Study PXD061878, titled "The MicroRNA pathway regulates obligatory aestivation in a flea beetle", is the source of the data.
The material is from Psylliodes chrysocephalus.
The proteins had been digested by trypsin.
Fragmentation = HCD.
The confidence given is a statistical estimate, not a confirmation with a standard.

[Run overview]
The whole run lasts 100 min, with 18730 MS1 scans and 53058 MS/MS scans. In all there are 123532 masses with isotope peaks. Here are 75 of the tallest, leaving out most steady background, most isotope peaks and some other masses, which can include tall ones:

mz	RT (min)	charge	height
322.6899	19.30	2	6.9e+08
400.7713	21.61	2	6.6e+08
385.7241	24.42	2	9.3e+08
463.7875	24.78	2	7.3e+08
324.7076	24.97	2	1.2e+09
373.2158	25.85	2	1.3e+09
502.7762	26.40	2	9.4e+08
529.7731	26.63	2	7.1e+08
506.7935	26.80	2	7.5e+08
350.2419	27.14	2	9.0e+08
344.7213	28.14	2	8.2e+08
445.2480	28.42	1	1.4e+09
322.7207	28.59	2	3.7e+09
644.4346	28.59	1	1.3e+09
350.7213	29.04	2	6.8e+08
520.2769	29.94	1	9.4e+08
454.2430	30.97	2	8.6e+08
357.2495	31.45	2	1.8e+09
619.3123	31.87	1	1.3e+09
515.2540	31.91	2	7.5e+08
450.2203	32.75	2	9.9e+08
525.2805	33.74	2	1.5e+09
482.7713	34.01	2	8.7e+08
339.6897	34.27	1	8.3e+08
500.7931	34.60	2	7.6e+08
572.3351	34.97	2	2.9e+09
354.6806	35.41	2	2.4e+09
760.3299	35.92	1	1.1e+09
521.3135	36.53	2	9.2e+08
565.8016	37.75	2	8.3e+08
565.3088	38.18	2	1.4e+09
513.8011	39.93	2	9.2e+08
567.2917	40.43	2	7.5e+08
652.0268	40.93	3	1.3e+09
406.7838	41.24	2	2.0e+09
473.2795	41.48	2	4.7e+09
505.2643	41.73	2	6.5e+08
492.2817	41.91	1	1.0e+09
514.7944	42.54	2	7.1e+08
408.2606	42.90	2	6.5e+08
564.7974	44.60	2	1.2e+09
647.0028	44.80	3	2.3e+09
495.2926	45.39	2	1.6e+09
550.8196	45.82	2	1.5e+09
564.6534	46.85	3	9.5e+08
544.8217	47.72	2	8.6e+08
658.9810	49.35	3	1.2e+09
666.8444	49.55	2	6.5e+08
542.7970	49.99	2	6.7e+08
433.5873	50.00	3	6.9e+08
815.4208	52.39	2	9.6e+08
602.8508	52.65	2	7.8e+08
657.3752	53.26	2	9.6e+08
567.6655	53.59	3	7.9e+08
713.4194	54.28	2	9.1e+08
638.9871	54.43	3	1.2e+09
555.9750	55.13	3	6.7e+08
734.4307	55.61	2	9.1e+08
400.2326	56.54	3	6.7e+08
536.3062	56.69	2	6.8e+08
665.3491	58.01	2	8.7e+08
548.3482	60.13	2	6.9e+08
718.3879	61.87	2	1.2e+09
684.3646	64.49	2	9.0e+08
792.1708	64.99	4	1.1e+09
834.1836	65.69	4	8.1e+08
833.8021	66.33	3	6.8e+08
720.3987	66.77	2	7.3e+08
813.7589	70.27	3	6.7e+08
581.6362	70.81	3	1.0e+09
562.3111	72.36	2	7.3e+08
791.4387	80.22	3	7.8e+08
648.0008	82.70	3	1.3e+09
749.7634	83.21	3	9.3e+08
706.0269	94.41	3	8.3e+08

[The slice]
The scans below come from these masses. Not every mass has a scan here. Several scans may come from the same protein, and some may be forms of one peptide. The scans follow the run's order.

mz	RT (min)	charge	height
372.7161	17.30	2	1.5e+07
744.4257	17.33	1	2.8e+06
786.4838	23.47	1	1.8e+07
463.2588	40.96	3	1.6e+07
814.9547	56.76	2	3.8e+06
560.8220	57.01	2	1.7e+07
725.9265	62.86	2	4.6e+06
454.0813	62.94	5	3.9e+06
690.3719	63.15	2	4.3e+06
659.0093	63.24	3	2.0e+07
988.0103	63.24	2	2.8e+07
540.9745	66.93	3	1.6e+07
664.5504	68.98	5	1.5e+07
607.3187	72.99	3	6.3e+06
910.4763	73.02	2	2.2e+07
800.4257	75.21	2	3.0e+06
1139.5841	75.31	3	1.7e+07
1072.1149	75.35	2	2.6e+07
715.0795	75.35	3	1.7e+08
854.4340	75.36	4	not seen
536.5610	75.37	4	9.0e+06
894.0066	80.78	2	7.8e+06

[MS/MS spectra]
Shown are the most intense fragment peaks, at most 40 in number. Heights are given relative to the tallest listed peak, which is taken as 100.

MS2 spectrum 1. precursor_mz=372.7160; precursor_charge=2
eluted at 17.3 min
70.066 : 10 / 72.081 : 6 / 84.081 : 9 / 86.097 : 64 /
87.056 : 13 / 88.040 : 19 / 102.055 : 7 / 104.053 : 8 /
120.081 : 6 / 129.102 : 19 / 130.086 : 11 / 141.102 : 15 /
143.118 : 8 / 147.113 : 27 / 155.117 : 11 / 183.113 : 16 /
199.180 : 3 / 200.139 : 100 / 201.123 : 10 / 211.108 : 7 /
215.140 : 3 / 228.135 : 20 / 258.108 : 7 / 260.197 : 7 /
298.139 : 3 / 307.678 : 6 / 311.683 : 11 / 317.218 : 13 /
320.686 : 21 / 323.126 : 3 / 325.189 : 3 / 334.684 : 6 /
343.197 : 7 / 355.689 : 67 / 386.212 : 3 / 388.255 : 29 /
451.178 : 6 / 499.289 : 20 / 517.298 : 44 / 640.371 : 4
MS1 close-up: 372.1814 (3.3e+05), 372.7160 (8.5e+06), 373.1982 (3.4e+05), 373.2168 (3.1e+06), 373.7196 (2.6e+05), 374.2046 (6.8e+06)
Peptide call: NIEAGIK 0.98
Source protein: Malate dehydrogenase, mitochondrial (PSYICH_LOCUS1346, A0A9P0CJV0)
Explained peaks: 84.08 is imm K-NH3, 86.10 is imm L/I, 87.06 is a1, 102.06 is imm E, 129.10 is y1-H2O, 130.09 is y1-NH3, 147.11 is y1, 200.14 is a2, 211.11 is b2-NH3, 228.14 is b2, 258.11 is internal EAG, 260.20 is y2, 317.22 is y3, 388.26 is y4, 499.29 is y5-H2O, 517.30 is y5

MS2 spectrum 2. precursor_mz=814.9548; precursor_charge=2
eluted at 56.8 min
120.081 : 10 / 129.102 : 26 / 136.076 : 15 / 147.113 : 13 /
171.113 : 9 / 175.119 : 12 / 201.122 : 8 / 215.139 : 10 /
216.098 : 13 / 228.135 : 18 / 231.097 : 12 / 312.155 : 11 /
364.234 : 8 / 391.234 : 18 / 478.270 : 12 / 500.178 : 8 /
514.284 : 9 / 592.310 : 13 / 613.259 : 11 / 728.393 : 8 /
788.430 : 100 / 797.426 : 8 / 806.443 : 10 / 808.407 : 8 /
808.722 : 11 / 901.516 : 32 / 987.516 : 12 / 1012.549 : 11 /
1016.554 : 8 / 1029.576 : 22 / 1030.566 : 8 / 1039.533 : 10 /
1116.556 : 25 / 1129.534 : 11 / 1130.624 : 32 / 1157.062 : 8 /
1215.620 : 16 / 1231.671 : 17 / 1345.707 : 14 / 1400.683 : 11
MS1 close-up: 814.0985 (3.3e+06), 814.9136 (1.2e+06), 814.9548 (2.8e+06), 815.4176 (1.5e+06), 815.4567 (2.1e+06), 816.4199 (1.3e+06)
Peptide call: LGINTTQLPVNSPFK 0.99
Source protein: Catalase (PSYICH_LOCUS2720, A0A9P0CP26)
Explained peaks: 120.08 is imm F, 129.10 is y1-H2O, 147.11 is y1, 171.11 is b2, 216.10 is internal NT, 228.14 is internal IN, 391.23 is y3, 478.27 is y4, 592.31 is y5, 728.39 is b7, 788.43 is y7, 806.44 is prec-NH3 2+, 901.52 is y8, 1012.55 is y9-NH3, 1029.58 is y9, 1130.62 is y10, 1231.67 is y11, 1345.71 is y12

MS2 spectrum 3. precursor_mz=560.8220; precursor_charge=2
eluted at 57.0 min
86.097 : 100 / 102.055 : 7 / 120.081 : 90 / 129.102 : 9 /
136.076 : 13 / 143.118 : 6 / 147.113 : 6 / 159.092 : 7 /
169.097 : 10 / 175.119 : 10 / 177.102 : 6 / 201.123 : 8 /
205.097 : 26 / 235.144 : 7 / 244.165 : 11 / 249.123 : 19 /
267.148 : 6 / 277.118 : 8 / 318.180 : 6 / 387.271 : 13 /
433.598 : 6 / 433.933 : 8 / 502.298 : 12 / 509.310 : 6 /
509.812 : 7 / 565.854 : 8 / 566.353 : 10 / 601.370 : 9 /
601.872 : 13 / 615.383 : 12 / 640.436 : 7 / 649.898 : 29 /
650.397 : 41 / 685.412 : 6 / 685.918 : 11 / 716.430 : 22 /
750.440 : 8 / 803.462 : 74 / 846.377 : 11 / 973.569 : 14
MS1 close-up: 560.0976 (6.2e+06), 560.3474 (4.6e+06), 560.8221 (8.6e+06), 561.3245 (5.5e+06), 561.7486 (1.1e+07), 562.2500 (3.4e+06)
Peptide call: FGISTLDIVR 0.99
Source protein: Malate dehydrogenase, mitochondrial (PSYICH_LOCUS1346, A0A9P0CJV0)
Explained peaks: 86.10 is imm L/I, 120.08 is imm F, 175.12 is y1, 177.10 is a2, 201.12 is internal IS, 205.10 is b2, 318.18 is b3, 387.27 is y3, 502.30 is y4, 615.38 is y5, 716.43 is y6, 803.46 is y7, 973.57 is y9

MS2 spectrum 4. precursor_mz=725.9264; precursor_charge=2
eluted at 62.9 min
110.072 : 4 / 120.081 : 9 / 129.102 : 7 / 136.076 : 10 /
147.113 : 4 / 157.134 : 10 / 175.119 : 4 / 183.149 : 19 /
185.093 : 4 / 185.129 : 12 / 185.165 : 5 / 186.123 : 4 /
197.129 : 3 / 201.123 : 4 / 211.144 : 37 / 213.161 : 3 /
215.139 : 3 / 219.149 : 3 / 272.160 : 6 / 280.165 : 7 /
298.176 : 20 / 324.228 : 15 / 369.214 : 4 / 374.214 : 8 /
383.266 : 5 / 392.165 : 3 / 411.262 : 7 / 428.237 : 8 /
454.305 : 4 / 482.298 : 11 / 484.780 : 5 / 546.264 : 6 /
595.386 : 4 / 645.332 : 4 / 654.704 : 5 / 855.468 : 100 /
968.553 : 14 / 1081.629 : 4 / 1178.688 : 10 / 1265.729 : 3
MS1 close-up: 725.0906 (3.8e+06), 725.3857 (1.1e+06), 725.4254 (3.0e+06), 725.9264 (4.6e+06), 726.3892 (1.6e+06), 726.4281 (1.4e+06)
Peptide call: ALSPIIPLVGDAQR isolated at M+1 0.99
Source protein: Catalase (PSYICH_LOCUS2720, A0A9P0CP26)
Explained peaks: 157.13 is a2, 175.12 is y1, 183.15 is internal PI-CO, 185.09 is internal SP, 185.13 is b2, 185.17 is internal LV-CO, 201.12 is internal LS, 211.14 is internal PI, 213.16 is internal LV, 272.16 is b3, 280.17 is internal LSP-H2O, 298.18 is internal LSP, 324.23 is internal PII, 369.21 is b4, 374.21 is y3, 411.26 is internal LSPI, 428.24 is y8 2+, 454.31 is a5, 482.30 is b5, 484.78 is y9 2+, 546.26 is y5, 595.39 is b6, 645.33 is y6, 855.47 is y8, 968.55 is y9, 1081.63 is y10, 1178.69 is y11, 1265.73 is y12

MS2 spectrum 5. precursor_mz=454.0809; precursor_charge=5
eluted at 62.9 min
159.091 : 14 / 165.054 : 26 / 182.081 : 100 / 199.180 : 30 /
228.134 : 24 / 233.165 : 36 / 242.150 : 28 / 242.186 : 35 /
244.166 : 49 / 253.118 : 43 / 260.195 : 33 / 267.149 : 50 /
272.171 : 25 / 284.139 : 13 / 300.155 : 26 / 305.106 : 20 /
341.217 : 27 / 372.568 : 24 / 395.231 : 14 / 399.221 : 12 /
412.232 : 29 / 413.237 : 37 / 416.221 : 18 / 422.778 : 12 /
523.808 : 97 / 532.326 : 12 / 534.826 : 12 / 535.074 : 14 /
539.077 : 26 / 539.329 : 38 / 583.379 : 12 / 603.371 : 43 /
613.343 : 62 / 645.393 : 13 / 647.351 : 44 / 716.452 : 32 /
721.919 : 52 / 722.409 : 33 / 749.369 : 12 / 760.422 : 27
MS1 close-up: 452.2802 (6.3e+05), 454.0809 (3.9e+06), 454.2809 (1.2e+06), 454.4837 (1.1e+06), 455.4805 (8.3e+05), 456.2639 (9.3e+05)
Peptide call: IKIEVIKPWISDKLTEILK 0.90
Source protein: Serine/arginine repetitive matrix protein 1 (PSYICH_LOCUS9087, A0A9P0GAP8)
Explained peaks: 159.09 is imm W, 242.19 is b2, 260.20 is y2, 412.23 is internal KPW, 422.78 is y7 2+, 523.81 is y9 2+, 583.38 is b5, 603.37 is y5, 645.39 is b11-H2O 2+, 716.45 is y6, 721.92 is y12 2+

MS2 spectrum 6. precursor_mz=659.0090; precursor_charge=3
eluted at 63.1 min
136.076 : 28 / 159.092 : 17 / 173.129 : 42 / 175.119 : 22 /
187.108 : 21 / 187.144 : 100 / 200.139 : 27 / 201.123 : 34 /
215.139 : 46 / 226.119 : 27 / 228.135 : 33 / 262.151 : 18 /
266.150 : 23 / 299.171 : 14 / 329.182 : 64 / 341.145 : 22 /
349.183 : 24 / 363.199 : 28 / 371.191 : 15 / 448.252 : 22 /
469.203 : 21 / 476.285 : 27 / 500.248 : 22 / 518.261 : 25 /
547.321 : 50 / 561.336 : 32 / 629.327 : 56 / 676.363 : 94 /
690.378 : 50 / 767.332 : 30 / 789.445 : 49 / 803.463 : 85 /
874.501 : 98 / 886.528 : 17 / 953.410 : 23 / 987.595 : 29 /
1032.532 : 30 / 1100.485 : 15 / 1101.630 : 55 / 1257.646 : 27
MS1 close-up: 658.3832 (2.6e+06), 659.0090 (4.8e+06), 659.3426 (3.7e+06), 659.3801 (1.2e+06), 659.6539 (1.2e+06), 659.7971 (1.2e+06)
Peptide call: VTPSVSFPQDQLEALTSR 0.99
Source protein: Malate dehydrogenase, mitochondrial (PSYICH_LOCUS1346, A0A9P0CJV0)
Explained peaks: 173.13 is a2, 175.12 is y1, 201.12 is b2, 262.15 is y2, 341.15 is internal PQD, 363.20 is y3, 371.19 is internal QLE, 469.20 is internal PQDQ, 476.29 is y4, 518.26 is internal PSVSF, 547.32 is y5, 629.33 is y11 2+, 676.36 is y6, 789.45 is y7, 1032.53 is y9, 1257.65 is y11
Further peaks fit a co-eluting peptide: TLNLALELVSSR/2 at m/z 658.38, with 215.14 is b2, 329.18 is b3, 349.18 is y3, 448.25 is y4, 561.34 is y5, 690.38 is y6, 803.46 is y7, 874.50 is y8, 1101.63 is y10

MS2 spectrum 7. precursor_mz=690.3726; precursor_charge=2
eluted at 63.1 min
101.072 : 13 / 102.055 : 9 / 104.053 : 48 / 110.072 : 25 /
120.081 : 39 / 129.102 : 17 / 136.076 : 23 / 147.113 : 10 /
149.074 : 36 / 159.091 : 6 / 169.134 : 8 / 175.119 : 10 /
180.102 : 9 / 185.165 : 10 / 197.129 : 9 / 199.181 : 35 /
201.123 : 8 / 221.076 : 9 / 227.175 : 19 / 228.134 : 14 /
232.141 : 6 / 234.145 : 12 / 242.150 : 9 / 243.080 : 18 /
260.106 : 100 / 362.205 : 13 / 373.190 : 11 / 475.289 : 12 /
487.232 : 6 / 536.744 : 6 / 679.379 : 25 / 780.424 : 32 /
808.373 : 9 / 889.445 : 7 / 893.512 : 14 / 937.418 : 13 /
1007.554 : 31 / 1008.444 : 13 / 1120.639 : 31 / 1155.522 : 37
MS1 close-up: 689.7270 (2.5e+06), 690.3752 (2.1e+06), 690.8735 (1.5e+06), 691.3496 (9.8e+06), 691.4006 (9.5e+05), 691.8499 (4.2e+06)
Peptide call: MQINLTGFLQSK 0.99
Source protein: Serine/arginine repetitive matrix protein 1 (PSYICH_LOCUS9087, A0A9P0GAP8)
Explained peaks: 101.07 is imm Q, 104.05 is imm M, 120.08 is imm F, 129.10 is y1-H2O, 147.11 is y1, 228.13 is internal IN, 234.15 is y2, 242.15 is internal QI, 243.08 is b2-NH3, 260.11 is b2, 362.21 is y3, 373.19 is b3, 475.29 is y4, 487.23 is b4, 679.38 is y6, 780.42 is y7, 893.51 is y8, 1007.55 is y9, 1120.64 is y10

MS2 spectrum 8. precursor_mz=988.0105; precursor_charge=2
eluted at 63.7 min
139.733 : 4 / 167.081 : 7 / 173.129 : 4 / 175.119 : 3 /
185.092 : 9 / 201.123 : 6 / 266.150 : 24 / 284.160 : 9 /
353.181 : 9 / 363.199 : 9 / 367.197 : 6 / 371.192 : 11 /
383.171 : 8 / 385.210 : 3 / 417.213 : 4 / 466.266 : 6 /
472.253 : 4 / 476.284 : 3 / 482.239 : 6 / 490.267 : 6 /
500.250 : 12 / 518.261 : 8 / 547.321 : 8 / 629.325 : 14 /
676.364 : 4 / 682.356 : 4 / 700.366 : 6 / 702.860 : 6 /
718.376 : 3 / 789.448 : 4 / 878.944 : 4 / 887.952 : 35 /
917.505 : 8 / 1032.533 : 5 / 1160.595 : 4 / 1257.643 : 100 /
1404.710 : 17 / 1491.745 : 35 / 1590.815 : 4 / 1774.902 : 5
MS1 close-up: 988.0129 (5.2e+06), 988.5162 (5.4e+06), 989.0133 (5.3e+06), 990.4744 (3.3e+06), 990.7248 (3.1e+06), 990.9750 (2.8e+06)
Same neutral mass as scan 6, at another charge. Recurring here: scan 6's y3, y4, y5, y6, y7, y9, y11 and y11 2+.
Peptide call: VTPSVSFPQDQLEALTSR 0.99
Source protein: Malate dehydrogenase, mitochondrial (PSYICH_LOCUS1346, A0A9P0CJV0)
Explained peaks: 167.08 is internal PS-H2O, 173.13 is a2, 175.12 is y1, 185.09 is internal PS, 201.12 is b2, 266.15 is internal PSV-H2O, 284.16 is internal PSV, 353.18 is internal QLE-H2O, 363.20 is y3, 367.20 is b4-H2O, 371.19 is internal QLE, 385.21 is b4, 466.27 is b5-H2O, 476.28 is y4, 518.26 is internal PSVSF, 547.32 is y5, 629.33 is y11 2+, 676.36 is y6, 700.37 is b7-H2O, 702.86 is y12 2+, 718.38 is b7, 789.45 is y7, 878.94 is y16-H2O 2+, 887.95 is y16 2+, 917.51 is y8, 1032.53 is y9, 1160.60 is y10, 1257.64 is y11, 1404.71 is y12, 1491.75 is y13, 1590.82 is y14, 1774.90 is y16

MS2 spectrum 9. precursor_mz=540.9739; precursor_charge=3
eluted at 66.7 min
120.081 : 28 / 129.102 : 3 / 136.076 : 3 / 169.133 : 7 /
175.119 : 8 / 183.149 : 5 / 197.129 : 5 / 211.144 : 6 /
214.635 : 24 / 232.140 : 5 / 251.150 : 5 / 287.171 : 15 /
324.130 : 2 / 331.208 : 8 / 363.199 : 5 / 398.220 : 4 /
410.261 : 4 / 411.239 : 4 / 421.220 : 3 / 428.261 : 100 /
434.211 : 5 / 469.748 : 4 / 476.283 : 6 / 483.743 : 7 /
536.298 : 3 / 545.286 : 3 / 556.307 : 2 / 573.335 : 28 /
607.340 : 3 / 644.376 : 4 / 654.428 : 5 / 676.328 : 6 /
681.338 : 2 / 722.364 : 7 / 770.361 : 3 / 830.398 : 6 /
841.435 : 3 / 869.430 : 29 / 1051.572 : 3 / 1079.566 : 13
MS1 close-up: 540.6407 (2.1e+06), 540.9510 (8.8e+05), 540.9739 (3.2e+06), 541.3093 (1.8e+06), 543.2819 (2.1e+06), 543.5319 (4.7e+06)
Peptide call: VWLHADFPLIPVGR isolated at M+1 0.99
Source protein: Catalase (PSYICH_LOCUS2720, A0A9P0CP26)
Explained peaks: 120.08 is imm F, 169.13 is internal PV-CO, 175.12 is y1, 183.15 is internal PL-CO, 197.13 is internal PV, 211.14 is internal PL, 214.64 is y4 2+, 232.14 is y2, 251.15 is internal LH, 324.13 is internal HAD, 331.21 is y3, 411.24 is y4-NH3, 428.26 is y4, 483.74 is b8 2+, 536.30 is b4, 607.34 is b5, 654.43 is y6, 722.36 is b6, 841.44 is a7, 869.43 is b7, 1051.57 is a9, 1079.57 is b9

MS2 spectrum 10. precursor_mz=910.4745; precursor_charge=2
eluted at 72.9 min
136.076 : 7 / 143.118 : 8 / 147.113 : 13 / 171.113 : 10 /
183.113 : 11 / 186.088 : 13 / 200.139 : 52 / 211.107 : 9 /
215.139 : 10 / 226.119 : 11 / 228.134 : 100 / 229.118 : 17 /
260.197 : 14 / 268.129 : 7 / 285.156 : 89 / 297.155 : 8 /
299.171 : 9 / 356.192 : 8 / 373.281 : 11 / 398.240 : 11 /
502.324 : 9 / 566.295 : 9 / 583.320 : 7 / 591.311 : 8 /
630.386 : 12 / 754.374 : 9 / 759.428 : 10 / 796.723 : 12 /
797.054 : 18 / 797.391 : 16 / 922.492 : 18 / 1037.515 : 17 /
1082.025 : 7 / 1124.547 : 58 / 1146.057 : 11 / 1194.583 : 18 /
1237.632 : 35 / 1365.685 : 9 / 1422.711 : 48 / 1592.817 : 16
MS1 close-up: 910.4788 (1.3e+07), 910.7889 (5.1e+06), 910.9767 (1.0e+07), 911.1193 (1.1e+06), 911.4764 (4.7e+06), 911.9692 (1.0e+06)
Peptide call: NLGLGQLSDYEQELLK 0.99
Source protein: Malate dehydrogenase, mitochondrial (PSYICH_LOCUS1346, A0A9P0CJV0)
Explained peaks: 136.08 is imm Y, 143.12 is internal LG-CO, 147.11 is y1, 171.11 is internal LG, 186.09 is internal GQ, 200.14 is a2, 211.11 is b2-NH3, 228.13 is b2, 260.20 is y2, 268.13 is b3-NH3, 285.16 is b3, 299.17 is internal LGQ, 356.19 is internal GLGQ, 373.28 is y3, 398.24 is b4, 502.32 is y4, 566.30 is b6-NH3, 583.32 is b6, 630.39 is y5, 759.43 is y6, 922.49 is y7, 1037.52 is y8, 1124.55 is y9, 1237.63 is y10, 1365.69 is y11, 1422.71 is y12, 1592.82 is y14

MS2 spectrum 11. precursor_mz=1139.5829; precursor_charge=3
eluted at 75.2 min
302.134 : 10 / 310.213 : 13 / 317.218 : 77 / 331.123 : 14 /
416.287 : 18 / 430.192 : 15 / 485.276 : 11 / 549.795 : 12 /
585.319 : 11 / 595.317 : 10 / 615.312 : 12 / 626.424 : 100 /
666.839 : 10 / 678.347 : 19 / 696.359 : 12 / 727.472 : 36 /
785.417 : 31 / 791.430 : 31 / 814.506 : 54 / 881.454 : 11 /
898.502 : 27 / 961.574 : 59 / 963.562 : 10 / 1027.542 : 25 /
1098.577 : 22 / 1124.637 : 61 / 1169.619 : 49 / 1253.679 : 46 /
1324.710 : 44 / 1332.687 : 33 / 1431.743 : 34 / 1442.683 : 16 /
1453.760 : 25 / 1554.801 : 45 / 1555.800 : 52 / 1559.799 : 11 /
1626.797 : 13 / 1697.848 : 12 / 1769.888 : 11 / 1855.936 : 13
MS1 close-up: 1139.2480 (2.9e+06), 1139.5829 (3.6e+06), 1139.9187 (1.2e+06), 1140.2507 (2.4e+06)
Peptide call: GLKGESNVIEAAYVQSDVTEAEYFSTPLVLGK isolated at M+2 0.98
Source protein: Malate dehydrogenase, mitochondrial (PSYICH_LOCUS1346, A0A9P0CJV0)
Explained peaks: 302.13 is internal SDV, 310.21 is internal PLV, 317.22 is y3, 331.12 is internal ESN, 416.29 is y4, 430.19 is internal ESNV, 485.28 is b5, 549.80 is b11 2+, 585.32 is b12 2+, 626.42 is y6, 666.84 is b13 2+, 727.47 is y7, 785.42 is b8, 814.51 is y8, 898.50 is b9, 961.57 is y9, 1027.54 is b10, 1098.58 is b11, 1124.64 is y10, 1169.62 is b12, 1253.68 is y11, 1324.71 is y12, 1332.69 is b13, 1431.74 is b14, 1453.76 is y13, 1554.80 is y14, 1555.80 is y14 isotope, 1559.80 is b15, 1855.94 is y17

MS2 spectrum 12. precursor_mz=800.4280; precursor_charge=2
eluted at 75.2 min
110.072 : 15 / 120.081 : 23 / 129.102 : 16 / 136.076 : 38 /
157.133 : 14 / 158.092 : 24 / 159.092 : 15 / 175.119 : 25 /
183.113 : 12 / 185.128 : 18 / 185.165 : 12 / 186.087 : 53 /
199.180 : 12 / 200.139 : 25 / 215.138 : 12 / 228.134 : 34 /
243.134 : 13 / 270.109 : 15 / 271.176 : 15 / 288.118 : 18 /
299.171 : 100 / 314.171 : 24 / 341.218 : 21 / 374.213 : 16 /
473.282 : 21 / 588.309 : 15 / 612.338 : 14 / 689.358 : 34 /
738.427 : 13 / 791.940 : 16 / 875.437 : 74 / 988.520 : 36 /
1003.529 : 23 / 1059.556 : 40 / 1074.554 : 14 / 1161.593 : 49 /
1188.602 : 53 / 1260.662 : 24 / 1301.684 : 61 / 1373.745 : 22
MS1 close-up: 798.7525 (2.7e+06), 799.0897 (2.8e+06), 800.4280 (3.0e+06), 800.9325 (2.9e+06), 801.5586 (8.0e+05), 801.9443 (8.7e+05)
Peptide call: NAIIEALWTDVAQR 0.99
Source protein: Ubiquinol-cytochrome c chaperone domain-containing protein (PSYICH_LOCUS11654, A0A9P0CX83)
Explained peaks: 157.13 is internal AI-CO, 158.09 is a2, 159.09 is imm W, 175.12 is y1, 185.13 is internal AI, 186.09 is b2, 215.14 is internal IE-CO, 243.13 is internal IE, 271.18 is a3, 299.17 is b3, 314.17 is internal IEA, 374.21 is y3, 473.28 is y4, 588.31 is y5, 612.34 is b6, 689.36 is y6, 875.44 is y7, 988.52 is y8, 1059.56 is y9, 1188.60 is y10, 1301.68 is y11
Further peaks fit a co-eluting peptide: QVLVSAAEAAEMILR/2 at m/z 800.94, with 228.13 is b2, 341.22 is b3, 1003.53 is y9, 1074.55 is y10, 1161.59 is y11, 1260.66 is y12, 1373.75 is y13

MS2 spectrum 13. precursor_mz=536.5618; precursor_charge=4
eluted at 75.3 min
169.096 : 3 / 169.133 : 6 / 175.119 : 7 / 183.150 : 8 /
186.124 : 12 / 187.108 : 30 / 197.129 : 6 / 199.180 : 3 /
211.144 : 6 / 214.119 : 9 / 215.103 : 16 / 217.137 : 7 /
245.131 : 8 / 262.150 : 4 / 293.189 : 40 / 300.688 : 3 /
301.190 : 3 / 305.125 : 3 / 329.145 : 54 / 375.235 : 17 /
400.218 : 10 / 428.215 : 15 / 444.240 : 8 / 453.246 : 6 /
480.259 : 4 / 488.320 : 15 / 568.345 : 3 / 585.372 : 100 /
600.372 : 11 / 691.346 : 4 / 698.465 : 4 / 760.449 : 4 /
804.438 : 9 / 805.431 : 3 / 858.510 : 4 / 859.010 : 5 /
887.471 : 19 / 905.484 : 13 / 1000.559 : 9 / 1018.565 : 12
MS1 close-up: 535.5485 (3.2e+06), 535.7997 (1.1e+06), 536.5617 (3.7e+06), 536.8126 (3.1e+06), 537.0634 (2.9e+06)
Peptide call: DVNVPVIGGHSGVTIIPLLSR 0.99
Source protein: Malate dehydrogenase, mitochondrial (PSYICH_LOCUS1346, A0A9P0CJV0)
Explained peaks: 169.13 is internal VP-CO, 175.12 is y1, 183.15 is internal IP-CO, 186.12 is internal VN-CO, 187.11 is a2, 197.13 is internal VP, 211.14 is internal IP, 214.12 is internal VN, 215.10 is b2, 262.15 is y2, 293.19 is y5 2+, 329.15 is b3, 375.24 is y3, 400.22 is a4, 428.22 is b4, 488.32 is y4, 568.35 is y5-NH3, 585.37 is y5, 760.45 is y15 2+, 858.51 is y17 2+, 859.01 is y17 2+ isotope

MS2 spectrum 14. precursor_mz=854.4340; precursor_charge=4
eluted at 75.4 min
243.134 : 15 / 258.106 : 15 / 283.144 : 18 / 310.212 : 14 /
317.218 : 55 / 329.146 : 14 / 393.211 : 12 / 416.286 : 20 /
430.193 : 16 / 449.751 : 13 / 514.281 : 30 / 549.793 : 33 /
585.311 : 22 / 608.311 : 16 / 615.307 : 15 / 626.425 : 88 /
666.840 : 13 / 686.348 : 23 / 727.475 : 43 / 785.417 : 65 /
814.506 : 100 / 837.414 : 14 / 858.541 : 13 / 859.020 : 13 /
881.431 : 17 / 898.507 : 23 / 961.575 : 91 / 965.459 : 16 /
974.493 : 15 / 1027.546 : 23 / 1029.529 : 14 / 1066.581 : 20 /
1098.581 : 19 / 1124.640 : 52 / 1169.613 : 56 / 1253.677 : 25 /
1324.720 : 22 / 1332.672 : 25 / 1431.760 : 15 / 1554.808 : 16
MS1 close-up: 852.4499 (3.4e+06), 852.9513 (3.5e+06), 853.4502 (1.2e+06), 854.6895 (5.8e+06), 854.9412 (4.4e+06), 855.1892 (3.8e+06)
Peptide call: GLKGESNVIEAAYVQSDVTEAEYFSTPLVLGK 0.90
Source protein: Malate dehydrogenase, mitochondrial (PSYICH_LOCUS1346, A0A9P0CJV0)
Explained peaks: 243.13 is internal IE, 310.21 is internal PLV, 317.22 is y3, 393.21 is b8 2+, 416.29 is y4, 430.19 is internal ESNV, 449.75 is b9 2+, 514.28 is b10 2+, 549.79 is b11 2+, 585.31 is b12 2+, 626.43 is y6, 666.84 is b13 2+, 686.35 is b7, 727.48 is y7, 785.42 is b8, 814.51 is y8, 881.43 is b17 2+, 898.51 is b9, 961.58 is y9, 1027.55 is b10, 1098.58 is b11, 1124.64 is y10, 1169.61 is b12, 1253.68 is y11, 1324.72 is y12, 1332.67 is b13, 1431.76 is b14, 1554.81 is y14

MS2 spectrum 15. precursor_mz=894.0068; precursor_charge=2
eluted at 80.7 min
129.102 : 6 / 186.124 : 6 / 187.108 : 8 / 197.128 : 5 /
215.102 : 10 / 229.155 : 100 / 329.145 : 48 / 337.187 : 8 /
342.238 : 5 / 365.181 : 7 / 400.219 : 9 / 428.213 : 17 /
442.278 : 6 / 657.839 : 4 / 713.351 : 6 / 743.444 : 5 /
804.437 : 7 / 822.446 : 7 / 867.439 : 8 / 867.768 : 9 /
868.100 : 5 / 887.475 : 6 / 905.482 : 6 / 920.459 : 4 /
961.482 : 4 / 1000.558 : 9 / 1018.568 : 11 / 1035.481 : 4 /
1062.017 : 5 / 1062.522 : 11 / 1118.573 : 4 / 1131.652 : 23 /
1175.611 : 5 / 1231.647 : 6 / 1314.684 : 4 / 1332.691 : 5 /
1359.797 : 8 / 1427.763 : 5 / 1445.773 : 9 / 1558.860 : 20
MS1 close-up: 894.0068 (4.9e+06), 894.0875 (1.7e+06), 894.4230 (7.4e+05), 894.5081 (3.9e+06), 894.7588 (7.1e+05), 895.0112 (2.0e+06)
Against scan 13, the neutral mass is about 356.22 Da lighter. Shared peaks include scan 13's b2, b3 and b4. Shifted by that mass: that scan's y5 to 229.16 (y2 here).
Peptide call: DVNVPVIGGHSGVTIIPL 0.90
Source protein: Malate dehydrogenase, mitochondrial (PSYICH_LOCUS1346, A0A9P0CJV0)
Explained peaks: 187.11 is a2, 197.13 is internal VP, 215.10 is b2, 229.16 is y2, 329.15 is b3, 342.24 is y3, 400.22 is a4, 428.21 is b4, 657.84 is b14-H2O 2+, 1231.65 is b13, 1314.68 is b14-H2O, 1332.69 is b14, 1359.80 is y14, 1427.76 is b15-H2O, 1445.77 is b15, 1558.86 is b16

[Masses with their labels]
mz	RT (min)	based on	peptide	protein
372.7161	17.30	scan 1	NIEAGIK	Malate dehydrogenase, mitochondrial (A0A9P0CJV0)
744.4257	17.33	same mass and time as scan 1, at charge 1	NIEAGIK	Malate dehydrogenase, mitochondrial (A0A9P0CJV0)
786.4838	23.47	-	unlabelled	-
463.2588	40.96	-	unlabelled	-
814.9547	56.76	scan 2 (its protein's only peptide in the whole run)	LGINTTQLPVNSPFK	Catalase (A0A9P0CP26) (rests on one peptide)
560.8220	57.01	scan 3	FGISTLDIVR	Malate dehydrogenase, mitochondrial (A0A9P0CJV0)
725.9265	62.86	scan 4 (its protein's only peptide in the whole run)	ALSPIIPLVGDAQR isolated at M+1	Catalase (A0A9P0CP26) (rests on one peptide)
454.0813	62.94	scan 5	IKIEVIKPWISDKLTEILK	Serine/arginine repetitive matrix protein 1 (A0A9P0GAP8)
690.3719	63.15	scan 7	MQINLTGFLQSK	Serine/arginine repetitive matrix protein 1 (A0A9P0GAP8)
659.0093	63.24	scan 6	VTPSVSFPQDQLEALTSR	Malate dehydrogenase, mitochondrial (A0A9P0CJV0)
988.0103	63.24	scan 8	VTPSVSFPQDQLEALTSR	Malate dehydrogenase, mitochondrial (A0A9P0CJV0)
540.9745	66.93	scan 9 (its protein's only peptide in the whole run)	VWLHADFPLIPVGR isolated at M+1	Catalase (A0A9P0CP26) (rests on one peptide)
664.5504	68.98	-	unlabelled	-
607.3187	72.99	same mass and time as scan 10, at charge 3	NLGLGQLSDYEQELLK	Malate dehydrogenase, mitochondrial (A0A9P0CJV0)
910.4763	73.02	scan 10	NLGLGQLSDYEQELLK	Malate dehydrogenase, mitochondrial (A0A9P0CJV0)
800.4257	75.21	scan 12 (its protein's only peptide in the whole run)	NAIIEALWTDVAQR	Ubiquinol-cytochrome c chaperone domain-containing protein (A0A9P0CX83) (rests on one peptide)
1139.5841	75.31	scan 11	GLKGESNVIEAAYVQSDVTEAEYFSTPLVLGK isolated at M+2	Malate dehydrogenase, mitochondrial (A0A9P0CJV0)
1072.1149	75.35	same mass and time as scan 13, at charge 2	DVNVPVIGGHSGVTIIPLLSR	Malate dehydrogenase, mitochondrial (A0A9P0CJV0)
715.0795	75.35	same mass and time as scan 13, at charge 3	DVNVPVIGGHSGVTIIPLLSR	Malate dehydrogenase, mitochondrial (A0A9P0CJV0)
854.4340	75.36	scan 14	GLKGESNVIEAAYVQSDVTEAEYFSTPLVLGK	Malate dehydrogenase, mitochondrial (A0A9P0CJV0)
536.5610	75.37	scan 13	DVNVPVIGGHSGVTIIPLLSR	Malate dehydrogenase, mitochondrial (A0A9P0CJV0)
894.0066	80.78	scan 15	DVNVPVIGGHSGVTIIPL	Malate dehydrogenase, mitochondrial (A0A9P0CJV0)

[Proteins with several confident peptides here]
- Scans 1, 3, 6, 8, 10, 11, 13, 14 and 15: 7 peptides of Malate dehydrogenase, mitochondrial (PSYICH_LOCUS1346, A0A9P0CJV0). These scans cover residues 166-175, 190-228, 264-295, 301-316 and 325-331 of its 335 residues.
- Scans 2, 4 and 9: 3 peptides of Catalase (PSYICH_LOCUS2720, A0A9P0CP26). These scans cover residues 301-314, 365-379 and 416-429 of its 505 residues.
- Scans 5 and 7: 2 peptides of Serine/arginine repetitive matrix protein 1 (PSYICH_LOCUS9087, A0A9P0GAP8). These scans cover residues 41-59 and 83-94 of its 966 residues.